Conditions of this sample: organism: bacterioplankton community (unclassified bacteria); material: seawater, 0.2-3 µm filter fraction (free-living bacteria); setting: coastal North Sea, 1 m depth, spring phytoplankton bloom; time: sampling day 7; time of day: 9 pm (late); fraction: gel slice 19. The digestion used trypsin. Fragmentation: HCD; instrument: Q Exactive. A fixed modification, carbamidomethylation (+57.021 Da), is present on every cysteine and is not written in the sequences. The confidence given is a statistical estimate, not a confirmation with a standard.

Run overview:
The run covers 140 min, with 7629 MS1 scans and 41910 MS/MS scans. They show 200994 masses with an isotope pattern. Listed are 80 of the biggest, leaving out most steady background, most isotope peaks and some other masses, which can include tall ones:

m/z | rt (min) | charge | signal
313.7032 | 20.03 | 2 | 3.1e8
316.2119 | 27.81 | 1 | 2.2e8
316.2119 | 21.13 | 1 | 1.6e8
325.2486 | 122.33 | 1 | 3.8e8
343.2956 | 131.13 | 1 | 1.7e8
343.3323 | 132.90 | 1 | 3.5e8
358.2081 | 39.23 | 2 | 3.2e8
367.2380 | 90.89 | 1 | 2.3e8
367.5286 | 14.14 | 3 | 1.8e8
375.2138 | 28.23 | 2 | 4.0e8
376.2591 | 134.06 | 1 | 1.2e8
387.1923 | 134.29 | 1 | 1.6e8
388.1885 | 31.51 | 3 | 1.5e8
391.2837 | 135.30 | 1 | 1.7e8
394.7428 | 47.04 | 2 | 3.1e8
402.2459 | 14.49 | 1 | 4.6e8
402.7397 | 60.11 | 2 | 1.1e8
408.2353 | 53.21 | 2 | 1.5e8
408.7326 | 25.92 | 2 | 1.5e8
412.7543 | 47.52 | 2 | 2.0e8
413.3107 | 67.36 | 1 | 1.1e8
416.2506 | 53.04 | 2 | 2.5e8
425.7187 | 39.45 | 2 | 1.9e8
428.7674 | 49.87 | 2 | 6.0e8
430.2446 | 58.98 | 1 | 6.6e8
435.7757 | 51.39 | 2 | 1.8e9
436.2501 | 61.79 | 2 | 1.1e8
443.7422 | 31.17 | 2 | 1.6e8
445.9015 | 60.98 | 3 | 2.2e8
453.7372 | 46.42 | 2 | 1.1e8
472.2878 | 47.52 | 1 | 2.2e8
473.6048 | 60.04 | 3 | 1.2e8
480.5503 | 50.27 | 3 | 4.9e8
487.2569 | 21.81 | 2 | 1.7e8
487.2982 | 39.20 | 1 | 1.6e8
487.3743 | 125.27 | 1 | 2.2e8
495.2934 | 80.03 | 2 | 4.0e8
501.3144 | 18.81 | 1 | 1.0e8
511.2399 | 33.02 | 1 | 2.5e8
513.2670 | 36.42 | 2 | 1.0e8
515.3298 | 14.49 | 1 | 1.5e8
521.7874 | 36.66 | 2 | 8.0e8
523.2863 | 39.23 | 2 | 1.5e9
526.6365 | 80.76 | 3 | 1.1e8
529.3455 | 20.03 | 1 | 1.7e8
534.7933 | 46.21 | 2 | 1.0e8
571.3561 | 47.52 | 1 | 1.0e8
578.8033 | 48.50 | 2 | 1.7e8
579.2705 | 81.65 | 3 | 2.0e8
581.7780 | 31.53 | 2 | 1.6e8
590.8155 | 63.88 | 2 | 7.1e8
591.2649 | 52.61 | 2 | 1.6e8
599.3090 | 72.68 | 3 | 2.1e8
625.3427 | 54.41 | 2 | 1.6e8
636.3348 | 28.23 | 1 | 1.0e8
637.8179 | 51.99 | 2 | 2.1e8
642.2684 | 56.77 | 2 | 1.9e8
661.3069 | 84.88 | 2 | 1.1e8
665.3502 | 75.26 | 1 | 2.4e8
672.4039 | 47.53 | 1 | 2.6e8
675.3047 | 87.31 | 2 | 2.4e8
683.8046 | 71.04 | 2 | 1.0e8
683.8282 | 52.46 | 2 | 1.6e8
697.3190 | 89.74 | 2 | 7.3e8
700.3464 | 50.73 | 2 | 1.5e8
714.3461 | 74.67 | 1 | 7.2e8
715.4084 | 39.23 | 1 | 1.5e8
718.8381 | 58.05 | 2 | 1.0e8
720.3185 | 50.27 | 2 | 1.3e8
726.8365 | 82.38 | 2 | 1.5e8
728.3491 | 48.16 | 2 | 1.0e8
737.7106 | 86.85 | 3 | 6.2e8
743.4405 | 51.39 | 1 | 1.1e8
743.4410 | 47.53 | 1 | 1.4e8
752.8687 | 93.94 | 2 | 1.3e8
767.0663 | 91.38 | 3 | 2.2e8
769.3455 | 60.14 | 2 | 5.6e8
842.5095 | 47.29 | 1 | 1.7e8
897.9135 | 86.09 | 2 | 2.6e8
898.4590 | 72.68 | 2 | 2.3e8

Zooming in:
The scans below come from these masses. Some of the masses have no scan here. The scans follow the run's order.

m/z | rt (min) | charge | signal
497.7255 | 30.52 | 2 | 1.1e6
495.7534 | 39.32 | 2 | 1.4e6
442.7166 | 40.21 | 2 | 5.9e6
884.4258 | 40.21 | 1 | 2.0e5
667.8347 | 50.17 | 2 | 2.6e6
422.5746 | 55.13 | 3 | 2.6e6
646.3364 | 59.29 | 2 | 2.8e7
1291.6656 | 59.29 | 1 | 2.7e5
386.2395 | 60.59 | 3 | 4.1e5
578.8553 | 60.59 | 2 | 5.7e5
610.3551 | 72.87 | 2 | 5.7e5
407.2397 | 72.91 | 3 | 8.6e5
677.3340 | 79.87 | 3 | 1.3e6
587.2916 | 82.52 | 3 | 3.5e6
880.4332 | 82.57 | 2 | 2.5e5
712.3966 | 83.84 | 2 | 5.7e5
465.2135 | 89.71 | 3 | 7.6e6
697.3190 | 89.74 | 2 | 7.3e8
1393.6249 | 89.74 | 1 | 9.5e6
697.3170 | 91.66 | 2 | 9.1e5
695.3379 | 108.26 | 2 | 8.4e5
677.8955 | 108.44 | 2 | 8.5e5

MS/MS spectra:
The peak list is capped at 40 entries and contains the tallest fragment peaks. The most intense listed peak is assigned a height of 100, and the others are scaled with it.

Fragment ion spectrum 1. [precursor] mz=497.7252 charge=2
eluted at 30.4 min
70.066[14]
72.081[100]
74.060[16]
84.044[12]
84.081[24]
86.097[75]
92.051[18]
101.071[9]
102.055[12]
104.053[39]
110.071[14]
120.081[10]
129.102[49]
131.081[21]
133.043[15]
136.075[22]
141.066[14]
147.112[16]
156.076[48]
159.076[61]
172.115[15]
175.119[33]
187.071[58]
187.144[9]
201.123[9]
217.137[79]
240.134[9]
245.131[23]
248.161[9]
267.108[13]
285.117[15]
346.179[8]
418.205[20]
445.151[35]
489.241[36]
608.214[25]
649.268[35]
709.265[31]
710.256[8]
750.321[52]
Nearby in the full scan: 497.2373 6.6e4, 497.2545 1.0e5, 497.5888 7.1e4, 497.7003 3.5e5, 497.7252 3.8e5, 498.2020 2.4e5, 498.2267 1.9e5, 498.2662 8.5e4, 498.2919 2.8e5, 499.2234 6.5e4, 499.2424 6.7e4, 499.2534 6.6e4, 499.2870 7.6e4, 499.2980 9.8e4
Best hit: MLTCAGADR
Chance of being right: 99%
Peak identities: 74.060: immonium T, 86.097: immonium L/I, 104.053: immonium M, 133.043: immonium C(cam), 175.119: y1, 217.137: a2, 245.131: b2, 346.179: b3, 418.205: y4, 489.241: y5, 649.268: y6, 750.321: y7

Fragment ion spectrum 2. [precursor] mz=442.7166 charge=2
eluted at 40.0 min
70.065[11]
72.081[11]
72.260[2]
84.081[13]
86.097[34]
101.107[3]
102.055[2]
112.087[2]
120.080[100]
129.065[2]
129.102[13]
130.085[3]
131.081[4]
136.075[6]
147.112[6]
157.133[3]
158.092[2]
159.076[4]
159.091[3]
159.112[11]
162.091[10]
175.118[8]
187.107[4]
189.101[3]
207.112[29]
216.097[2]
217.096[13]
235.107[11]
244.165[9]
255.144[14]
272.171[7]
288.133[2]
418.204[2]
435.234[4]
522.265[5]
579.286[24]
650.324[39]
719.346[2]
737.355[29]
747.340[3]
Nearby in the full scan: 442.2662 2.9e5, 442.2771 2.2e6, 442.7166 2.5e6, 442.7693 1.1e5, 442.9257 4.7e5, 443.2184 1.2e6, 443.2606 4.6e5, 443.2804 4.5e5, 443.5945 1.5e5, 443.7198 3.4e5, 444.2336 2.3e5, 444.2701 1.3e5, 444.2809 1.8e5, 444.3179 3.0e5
Best hit: FSAGSYPR
Chance of being right: 99%
Peak identities: 70.065: immonium P, 112.087: immonium R-NH3, 120.080: immonium F, 129.065: internal-AG, 131.081: internal-SA-CO, 136.075: immonium Y, 158.092: y1-NH3, 159.076: internal-SA, 175.118: y1, 207.112: a2, 216.097: internal-SAG, 217.096: b2-H2O, 235.107: b2, 255.144: y2-NH3, 272.171: y2, 288.133: b3-H2O, 418.204: y3-NH3, 435.234: y3, 522.265: y4, 579.286: y5, 650.324: y6, 719.346: y7-H2O, 737.355: y7

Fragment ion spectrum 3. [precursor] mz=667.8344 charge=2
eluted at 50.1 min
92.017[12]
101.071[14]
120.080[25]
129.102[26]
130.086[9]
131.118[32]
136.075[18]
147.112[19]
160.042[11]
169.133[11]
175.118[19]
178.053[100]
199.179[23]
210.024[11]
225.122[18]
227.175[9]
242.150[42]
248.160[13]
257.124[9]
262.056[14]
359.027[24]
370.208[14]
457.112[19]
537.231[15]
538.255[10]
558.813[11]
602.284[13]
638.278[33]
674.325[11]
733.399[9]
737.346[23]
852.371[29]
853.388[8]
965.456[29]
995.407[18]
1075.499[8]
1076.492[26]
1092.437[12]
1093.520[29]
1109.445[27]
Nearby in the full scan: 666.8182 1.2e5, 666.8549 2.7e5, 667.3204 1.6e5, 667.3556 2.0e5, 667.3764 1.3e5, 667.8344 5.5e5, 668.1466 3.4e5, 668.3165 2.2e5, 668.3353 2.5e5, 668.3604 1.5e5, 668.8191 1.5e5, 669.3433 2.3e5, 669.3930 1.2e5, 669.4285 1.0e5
Best hit: IQQLDVTCETK
Chance of being right: 99%
Peak identities: 101.071: immonium Q, 129.102: y1-H2O, 130.086: y1-NH3, 147.112: y1, 225.122: b2-NH3, 242.150: b2, 248.160: y2, 257.124: internal-QQ, 370.208: b3, 537.231: y4, 538.255: y9-H2O 2+, 602.284: y10-H2O 2+, 638.278: y5, 737.346: y6, 852.371: y7, 965.456: y8, 1075.499: y9-H2O, 1076.492: y9-NH3, 1093.520: y9

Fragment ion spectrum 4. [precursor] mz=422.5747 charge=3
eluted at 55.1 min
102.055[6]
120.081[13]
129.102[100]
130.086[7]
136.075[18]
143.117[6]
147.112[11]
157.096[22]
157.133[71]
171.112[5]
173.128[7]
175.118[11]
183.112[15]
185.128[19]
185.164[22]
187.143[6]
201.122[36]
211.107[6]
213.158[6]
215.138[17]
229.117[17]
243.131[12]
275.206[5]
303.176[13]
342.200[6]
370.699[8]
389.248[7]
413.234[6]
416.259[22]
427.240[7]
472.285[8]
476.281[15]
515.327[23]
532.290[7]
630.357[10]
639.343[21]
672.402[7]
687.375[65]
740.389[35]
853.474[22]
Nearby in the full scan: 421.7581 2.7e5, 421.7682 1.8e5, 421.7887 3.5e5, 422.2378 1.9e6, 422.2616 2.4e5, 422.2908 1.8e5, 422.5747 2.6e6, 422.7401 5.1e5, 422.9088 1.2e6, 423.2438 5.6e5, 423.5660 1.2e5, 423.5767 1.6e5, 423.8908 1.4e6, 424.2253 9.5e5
Best hit: ALDILTYSNKK
Chance of being right: 99%
Peak identities: 129.102: y1-H2O, 130.086: y1-NH3, 136.075: immonium Y, 147.112: y1, 157.133: a2, 185.128: b2, 275.206: y2, 342.200: internal-LDI, 370.699: y6 2+, 389.248: y3, 413.234: b4, 427.240: y7 2+, 476.281: y4, 532.290: y9-H2O 2+, 639.343: y5, 740.389: y6, 853.474: y7

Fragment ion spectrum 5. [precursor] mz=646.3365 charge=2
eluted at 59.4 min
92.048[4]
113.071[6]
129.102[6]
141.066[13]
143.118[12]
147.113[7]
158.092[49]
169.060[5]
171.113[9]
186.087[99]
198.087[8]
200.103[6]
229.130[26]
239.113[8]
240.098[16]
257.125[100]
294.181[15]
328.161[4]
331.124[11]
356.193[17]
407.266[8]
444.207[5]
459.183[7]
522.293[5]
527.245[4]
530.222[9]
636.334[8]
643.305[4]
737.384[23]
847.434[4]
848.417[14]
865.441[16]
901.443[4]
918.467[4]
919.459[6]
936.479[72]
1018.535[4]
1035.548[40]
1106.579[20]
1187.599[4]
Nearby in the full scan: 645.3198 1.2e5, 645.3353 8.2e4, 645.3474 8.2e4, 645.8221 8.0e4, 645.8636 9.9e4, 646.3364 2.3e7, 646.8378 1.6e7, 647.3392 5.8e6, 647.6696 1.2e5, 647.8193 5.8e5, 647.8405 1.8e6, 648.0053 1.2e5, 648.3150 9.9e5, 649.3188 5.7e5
Best hit: NAAVAQTNDIFK
Chance of being right: 99%
Peak identities: 129.102: y1-H2O, 143.118: internal-AV-CO, 147.113: y1, 158.092: a2, 169.060: b2-NH3, 171.113: internal-AV, 186.087: b2, 200.103: internal-AQ, 229.130: a3, 239.113: b3-H2O, 240.098: b3-NH3, 257.125: b3, 294.181: y2, 331.124: internal-TND, 356.193: b4, 407.266: y3, 444.207: internal-TNDI, 459.183: internal-QTND, 522.293: y4, 636.334: y5, 737.384: y6, 847.434: y7-H2O, 848.417: y7-NH3, 865.441: y7, 918.467: y8-H2O, 919.459: y8-NH3, 936.479: y8, 1035.548: y9, 1106.579: y10

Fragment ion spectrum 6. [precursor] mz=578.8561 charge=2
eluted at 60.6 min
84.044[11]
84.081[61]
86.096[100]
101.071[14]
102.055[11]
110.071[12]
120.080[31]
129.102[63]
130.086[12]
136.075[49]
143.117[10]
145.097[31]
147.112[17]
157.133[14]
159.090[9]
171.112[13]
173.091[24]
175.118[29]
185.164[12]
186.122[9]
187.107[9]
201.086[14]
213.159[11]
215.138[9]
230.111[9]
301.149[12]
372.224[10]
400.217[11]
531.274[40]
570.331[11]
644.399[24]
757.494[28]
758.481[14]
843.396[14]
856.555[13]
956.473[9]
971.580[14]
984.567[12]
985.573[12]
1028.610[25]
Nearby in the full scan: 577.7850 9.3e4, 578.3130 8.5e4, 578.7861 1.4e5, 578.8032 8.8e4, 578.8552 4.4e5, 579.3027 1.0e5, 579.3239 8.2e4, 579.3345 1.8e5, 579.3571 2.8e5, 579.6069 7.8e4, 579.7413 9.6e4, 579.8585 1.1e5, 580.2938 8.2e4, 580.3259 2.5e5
Best hit: KGDVLTAVVVR
Chance of being right: 99%
Peak identities: 84.081: immonium K-NH3, 86.096: immonium L/I, 175.118: y1, 186.122: b2, 301.149: b3, 372.224: a4, 400.217: b4, 570.331: prec-NH3 2+, 644.399: y6, 757.494: y7, 856.555: y8, 971.580: y9, 1028.610: y10

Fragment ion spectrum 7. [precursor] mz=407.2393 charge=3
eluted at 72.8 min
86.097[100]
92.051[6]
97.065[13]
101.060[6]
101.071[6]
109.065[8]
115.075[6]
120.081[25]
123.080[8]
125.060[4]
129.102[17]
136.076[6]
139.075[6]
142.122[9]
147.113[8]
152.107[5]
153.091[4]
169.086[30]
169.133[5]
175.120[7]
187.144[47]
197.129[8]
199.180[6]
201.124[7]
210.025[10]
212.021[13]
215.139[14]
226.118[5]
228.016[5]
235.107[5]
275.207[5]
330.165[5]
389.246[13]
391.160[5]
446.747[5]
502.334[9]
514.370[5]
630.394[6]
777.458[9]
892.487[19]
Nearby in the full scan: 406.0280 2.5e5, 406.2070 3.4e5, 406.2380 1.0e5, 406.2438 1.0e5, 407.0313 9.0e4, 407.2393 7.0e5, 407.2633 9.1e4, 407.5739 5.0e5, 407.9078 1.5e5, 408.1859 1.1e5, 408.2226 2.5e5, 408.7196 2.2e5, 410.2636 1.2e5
Best hit: LTLDFQLNKK
Chance of being right: 99%
Peak identities: 86.097: immonium L/I, 101.071: immonium Q, 120.081: immonium F, 129.102: y1-H2O, 147.113: y1, 187.144: a2, 197.129: b2-H2O, 215.139: b2, 275.207: y2, 330.165: internal-TLD, 389.246: y3, 391.160: internal-DFQ, 446.747: y7 2+, 502.334: y4, 630.394: y5, 777.458: y6, 892.487: y7

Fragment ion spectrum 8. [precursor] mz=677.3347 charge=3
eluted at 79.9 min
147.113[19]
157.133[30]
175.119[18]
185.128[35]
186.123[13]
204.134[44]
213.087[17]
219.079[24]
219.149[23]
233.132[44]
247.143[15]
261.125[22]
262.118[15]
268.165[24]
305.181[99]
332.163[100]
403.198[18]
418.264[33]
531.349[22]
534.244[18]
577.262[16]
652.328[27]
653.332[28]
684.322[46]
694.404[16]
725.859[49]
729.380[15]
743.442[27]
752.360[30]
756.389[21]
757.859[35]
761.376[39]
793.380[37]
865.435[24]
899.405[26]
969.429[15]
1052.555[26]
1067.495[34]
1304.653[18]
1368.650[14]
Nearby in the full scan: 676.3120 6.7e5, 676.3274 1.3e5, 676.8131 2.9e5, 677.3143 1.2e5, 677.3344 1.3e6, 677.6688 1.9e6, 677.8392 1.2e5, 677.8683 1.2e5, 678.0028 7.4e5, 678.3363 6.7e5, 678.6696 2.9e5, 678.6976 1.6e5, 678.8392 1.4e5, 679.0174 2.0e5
Best hit: LAM(ox)IAFGGMM(diox)QHYLLTGK
Chance of being right: 55%
Runners-up: LAM(ox)IAFGGM(diox)MQHYLLTGK (prob. 35%)
The fragments leave the site open.
Peak identities (top candidate): 147.113: y1, 157.133: a2, 185.128: b2, 186.123: y2-H2O, 204.134: y2, 219.079: internal-AM(ox), 233.132: internal-M(ox)I-CO, 261.125: internal-M(ox)I, 262.118: internal-FGG, 268.165: b3-CH4SO, 305.181: y3, 332.163: b3, 403.198: internal-AM(ox)IA, 418.264: y4, 531.349: y5, 684.322: y12 2+, 757.859: y13 2+, 793.380: y14 2+

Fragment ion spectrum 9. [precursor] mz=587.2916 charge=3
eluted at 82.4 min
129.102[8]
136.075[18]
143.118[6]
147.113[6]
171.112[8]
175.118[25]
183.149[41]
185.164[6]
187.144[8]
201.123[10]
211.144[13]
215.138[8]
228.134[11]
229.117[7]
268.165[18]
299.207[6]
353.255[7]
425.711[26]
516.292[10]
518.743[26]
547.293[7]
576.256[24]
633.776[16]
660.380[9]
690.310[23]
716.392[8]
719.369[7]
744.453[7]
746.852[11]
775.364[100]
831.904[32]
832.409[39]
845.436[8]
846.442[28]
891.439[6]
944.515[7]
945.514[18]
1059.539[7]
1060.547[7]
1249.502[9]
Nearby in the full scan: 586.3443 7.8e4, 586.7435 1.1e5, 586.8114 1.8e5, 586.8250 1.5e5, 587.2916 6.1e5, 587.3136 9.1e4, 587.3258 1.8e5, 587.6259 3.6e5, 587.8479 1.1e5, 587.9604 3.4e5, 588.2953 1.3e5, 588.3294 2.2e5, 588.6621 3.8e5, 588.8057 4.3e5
Best hit: PLGLLDDADQERFDR
Chance of being right: 99%
Peak identities: 143.118: internal-LG-CO, 171.112: internal-LG, 175.118: y1, 183.149: a2, 201.123: internal-LD-CO, 211.144: b2, 229.117: internal-LD, 268.165: b3, 425.711: y6 2+, 518.743: y8 2+, 576.256: y9 2+, 690.310: y11 2+, 746.852: y12 2+, 775.364: y13 2+, 831.904: y14 2+, 832.409: y6-H2O, 1249.502: y10-NH3

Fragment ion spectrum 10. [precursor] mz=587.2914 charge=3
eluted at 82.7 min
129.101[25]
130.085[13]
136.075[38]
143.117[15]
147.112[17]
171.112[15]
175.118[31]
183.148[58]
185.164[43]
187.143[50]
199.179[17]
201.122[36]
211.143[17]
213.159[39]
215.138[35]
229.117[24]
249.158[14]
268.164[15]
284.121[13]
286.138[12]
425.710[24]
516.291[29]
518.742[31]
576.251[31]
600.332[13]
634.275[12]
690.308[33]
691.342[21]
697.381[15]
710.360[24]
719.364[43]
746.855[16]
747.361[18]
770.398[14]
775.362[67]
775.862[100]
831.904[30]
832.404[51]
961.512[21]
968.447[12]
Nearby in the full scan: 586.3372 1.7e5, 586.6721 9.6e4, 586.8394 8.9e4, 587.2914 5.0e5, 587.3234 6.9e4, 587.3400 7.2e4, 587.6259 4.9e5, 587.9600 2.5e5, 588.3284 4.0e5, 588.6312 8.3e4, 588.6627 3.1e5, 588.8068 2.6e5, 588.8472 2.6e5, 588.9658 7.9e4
The same precursor as scan 9 and at about the same time. The peaks in common include scan 9's y1, y6 2+, y8 2+, y9 2+, y11 2+, y12 2+, y13 2+ and y14 2+.
Best hit: PLGLLDDADQERFDR
Chance of being right: 99%
Peak identities: 175.118: y1, 183.148: a2, 211.143: b2, 268.164: b3, 425.710: y6 2+, 518.742: y8 2+, 576.251: y9 2+, 690.308: y11 2+, 746.855: y12 2+, 747.361: y12 2+ iso1, 775.362: y13 2+, 775.862: y13 2+ iso1, 831.904: y14 2+, 832.404: y6-H2O

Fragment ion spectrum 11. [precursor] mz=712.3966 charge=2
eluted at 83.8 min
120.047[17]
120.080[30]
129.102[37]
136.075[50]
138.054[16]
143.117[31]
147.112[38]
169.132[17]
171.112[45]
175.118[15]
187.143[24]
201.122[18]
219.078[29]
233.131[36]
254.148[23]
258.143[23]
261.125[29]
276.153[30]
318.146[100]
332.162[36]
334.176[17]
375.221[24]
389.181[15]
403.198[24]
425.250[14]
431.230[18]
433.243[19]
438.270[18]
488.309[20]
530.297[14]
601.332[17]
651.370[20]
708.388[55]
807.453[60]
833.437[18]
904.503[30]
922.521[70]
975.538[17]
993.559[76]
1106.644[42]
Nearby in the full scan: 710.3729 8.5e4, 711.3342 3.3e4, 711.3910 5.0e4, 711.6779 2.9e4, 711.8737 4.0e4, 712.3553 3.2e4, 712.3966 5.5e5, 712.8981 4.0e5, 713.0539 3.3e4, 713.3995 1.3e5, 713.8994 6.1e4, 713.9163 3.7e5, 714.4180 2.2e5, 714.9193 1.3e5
Best hit: IAM(ox)VATIGYLVQ(deam)K
Chance of being right: 99%
Peak identities: 129.102: y1-H2O, 136.075: immonium Y, 147.112: y1, 258.143: y2-H2O, 276.153: y2, 318.146: internal-AM(ox)V, 332.162: b3, 334.176: internal-IGY, 375.221: y3, 389.181: internal-AM(ox)VA, 431.230: b4, 433.243: internal-GYLV, 438.270: b5-CH4SO, 488.309: y4, 651.370: y5, 708.388: y6, 904.503: y8-H2O, 922.521: y8, 975.538: y9-H2O, 993.559: y9

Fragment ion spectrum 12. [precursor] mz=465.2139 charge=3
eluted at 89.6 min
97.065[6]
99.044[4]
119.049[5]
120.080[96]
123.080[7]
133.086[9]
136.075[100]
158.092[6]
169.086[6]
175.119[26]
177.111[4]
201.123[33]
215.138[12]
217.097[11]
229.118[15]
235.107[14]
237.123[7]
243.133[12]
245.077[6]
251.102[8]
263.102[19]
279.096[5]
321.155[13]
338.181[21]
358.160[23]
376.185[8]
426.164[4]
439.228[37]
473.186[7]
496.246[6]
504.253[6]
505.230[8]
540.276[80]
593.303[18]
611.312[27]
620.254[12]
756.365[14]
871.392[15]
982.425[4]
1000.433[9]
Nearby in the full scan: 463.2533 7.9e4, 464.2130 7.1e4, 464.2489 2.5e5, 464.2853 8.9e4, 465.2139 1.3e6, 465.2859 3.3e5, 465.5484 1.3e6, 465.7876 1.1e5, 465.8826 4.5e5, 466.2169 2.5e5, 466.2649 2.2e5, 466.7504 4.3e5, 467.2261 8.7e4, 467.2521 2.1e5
Best hit: FDLEDYATTYR
Chance of being right: 99%
Peak identities: 120.080: immonium F, 136.075: immonium Y, 158.092: y1-NH3, 175.119: y1, 201.123: internal-DL-CO, 215.138: internal-LE-CO, 229.118: internal-DL, 235.107: a2, 243.133: internal-LE, 245.077: internal-ED, 251.102: internal-DY-CO, 263.102: b2, 279.096: internal-DY, 321.155: y2-NH3, 338.181: y2, 358.160: internal-DLE, 376.185: b3, 439.228: y3, 473.186: internal-DLED, 505.230: b4, 540.276: y4, 593.303: y5-H2O, 611.312: y5, 620.254: b5, 756.365: y6-H2O, 871.392: y7-H2O, 1000.433: y8-H2O

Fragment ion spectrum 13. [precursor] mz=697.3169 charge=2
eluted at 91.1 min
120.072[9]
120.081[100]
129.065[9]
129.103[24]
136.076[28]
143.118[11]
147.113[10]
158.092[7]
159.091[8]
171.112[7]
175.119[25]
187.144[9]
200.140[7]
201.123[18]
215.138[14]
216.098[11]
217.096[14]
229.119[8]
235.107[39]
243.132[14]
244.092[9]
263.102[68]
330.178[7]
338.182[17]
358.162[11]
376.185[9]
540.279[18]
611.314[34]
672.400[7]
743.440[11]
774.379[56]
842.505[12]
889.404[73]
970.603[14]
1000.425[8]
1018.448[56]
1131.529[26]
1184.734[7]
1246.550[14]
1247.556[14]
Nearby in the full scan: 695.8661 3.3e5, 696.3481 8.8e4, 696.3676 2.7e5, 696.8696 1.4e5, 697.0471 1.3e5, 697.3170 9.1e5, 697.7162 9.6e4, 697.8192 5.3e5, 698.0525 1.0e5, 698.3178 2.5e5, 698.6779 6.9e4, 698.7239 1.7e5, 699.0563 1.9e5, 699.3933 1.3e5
Same neutral mass as scan 12, in a different charge state. The peaks in common include scan 12's b2, b3, y1, y2, y4 and y5.
Best hit: FDLEDYATTYR
Chance of being right: 99%
Peak identities: 120.081: immonium F, 136.076: immonium Y, 158.092: y1-NH3, 175.119: y1, 201.123: internal-DL-CO, 215.138: internal-LE-CO, 229.119: internal-DL, 235.107: a2, 243.132: internal-LE, 263.102: b2, 338.182: y2, 358.162: internal-DLE, 376.185: b3, 540.279: y4, 611.314: y5, 774.379: y6, 889.404: y7, 1000.425: y8-H2O, 1018.448: y8, 1131.529: y9, 1246.550: y10, 1247.556: y10 iso1

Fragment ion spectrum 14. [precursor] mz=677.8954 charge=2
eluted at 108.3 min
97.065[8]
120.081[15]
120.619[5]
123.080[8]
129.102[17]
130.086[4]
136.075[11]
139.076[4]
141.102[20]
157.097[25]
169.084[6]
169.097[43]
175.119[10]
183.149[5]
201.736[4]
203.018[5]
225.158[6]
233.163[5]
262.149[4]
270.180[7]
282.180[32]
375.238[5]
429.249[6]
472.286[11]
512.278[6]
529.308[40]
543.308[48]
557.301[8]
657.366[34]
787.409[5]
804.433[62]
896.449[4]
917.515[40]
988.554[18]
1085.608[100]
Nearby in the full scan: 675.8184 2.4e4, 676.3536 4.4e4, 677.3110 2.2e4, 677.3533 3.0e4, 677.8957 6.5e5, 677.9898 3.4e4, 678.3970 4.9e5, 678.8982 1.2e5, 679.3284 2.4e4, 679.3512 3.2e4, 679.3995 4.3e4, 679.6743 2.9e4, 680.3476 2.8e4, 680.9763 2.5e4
Best hit: GVLPALFQGPLSR
Chance of being right: 99%
Peak identities: 120.081: immonium F, 129.102: a2, 141.102: internal-PA-CO, 157.097: b2, 169.097: internal-PA, 175.119: y1, 262.149: y2, 270.180: b3, 282.180: internal-LPA, 375.238: y3, 429.249: internal-PALF, 472.286: y4, 512.278: y5-NH3, 529.308: y5, 543.308: y10 2+, 657.366: y6, 787.409: y7-NH3, 804.433: y7, 917.515: y8, 988.554: y9, 1085.608: y10

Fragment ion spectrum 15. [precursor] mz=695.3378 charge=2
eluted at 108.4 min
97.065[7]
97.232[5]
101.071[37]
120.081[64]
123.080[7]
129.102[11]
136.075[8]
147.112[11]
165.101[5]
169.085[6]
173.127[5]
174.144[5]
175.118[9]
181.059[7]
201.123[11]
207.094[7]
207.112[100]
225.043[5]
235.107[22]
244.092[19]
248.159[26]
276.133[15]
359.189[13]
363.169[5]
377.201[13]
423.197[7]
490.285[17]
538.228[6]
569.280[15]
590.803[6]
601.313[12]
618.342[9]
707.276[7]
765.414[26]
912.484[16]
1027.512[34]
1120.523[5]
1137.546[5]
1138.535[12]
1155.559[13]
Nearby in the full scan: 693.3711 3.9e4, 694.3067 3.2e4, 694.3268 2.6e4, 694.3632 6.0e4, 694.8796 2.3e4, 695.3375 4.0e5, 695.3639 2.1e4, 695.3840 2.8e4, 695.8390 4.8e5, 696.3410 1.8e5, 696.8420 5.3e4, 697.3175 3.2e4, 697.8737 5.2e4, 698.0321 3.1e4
Best hit: SFQDFFQLETK
Chance of being right: 99%
Peak identities: 101.071: immonium Q, 120.081: immonium F, 129.102: y1-H2O, 147.112: y1, 207.112: a2, 235.107: b2, 244.092: internal-QD, 248.159: y2, 276.133: internal-FQ, 359.189: y3-H2O, 363.169: b3, 377.201: y3, 490.285: y4, 538.228: internal-FQDF, 569.280: y9-H2O 2+, 601.313: y5-NH3, 618.342: y5, 765.414: y6, 912.484: y7, 1027.512: y8, 1137.546: y9-H2O, 1138.535: y9-NH3, 1155.559: y9

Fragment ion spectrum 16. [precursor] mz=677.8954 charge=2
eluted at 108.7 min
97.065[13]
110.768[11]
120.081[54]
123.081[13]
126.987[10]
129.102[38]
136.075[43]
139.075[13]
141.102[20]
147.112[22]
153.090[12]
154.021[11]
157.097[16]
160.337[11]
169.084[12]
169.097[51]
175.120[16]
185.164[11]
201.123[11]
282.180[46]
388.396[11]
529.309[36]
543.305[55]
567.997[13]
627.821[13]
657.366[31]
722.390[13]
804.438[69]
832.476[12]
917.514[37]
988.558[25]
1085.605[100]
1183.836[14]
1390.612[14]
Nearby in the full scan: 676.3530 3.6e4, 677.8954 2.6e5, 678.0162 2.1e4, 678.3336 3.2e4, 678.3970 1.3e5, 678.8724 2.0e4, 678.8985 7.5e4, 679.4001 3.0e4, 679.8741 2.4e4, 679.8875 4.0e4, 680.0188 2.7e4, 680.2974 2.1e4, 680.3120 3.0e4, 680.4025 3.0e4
The same precursor as scan 14 and at about the same time. Shared peaks include scan 14's y1, y5, y6, y7, y8, y9, y10 and y10 2+.
Best hit: GVLPALFQGPLSR
Chance of being right: 99%
Peak identities: 120.081: immonium F, 129.102: a2, 141.102: internal-PA-CO, 157.097: b2, 169.097: internal-PA, 175.120: y1, 201.123: internal-LS, 282.180: internal-LPA, 529.309: y5, 543.305: y10 2+, 657.366: y6, 804.438: y7, 917.514: y8, 988.558: y9, 1085.605: y10

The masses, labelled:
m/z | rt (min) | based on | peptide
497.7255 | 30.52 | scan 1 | MLTCAGADR
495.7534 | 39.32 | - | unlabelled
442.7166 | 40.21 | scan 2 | FSAGSYPR
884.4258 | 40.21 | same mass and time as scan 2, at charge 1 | FSAGSYPR
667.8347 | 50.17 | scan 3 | IQQLDVTCETK
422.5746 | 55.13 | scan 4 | ALDILTYSNKK
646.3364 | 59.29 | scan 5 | NAAVAQTNDIFK
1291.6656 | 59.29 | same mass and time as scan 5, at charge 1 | NAAVAQTNDIFK
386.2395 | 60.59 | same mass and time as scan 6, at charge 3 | KGDVLTAVVVR
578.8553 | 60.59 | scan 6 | KGDVLTAVVVR
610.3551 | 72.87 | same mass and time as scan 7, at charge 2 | LTLDFQLNKK
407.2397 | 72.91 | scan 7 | LTLDFQLNKK
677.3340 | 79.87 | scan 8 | LAM(ox)IAFGGMM(diox)QHYLLTGK (site uncertain)
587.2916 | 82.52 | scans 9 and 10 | PLGLLDDADQERFDR
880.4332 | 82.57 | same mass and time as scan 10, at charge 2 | PLGLLDDADQERFDR
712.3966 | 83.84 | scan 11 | IAM(ox)VATIGYLVQ(deam)K
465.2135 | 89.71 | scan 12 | FDLEDYATTYR
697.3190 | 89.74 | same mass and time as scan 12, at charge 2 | FDLEDYATTYR
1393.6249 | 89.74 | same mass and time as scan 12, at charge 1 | FDLEDYATTYR
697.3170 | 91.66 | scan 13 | FDLEDYATTYR
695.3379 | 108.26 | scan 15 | SFQDFFQLETK
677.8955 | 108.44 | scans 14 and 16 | GVLPALFQGPLSR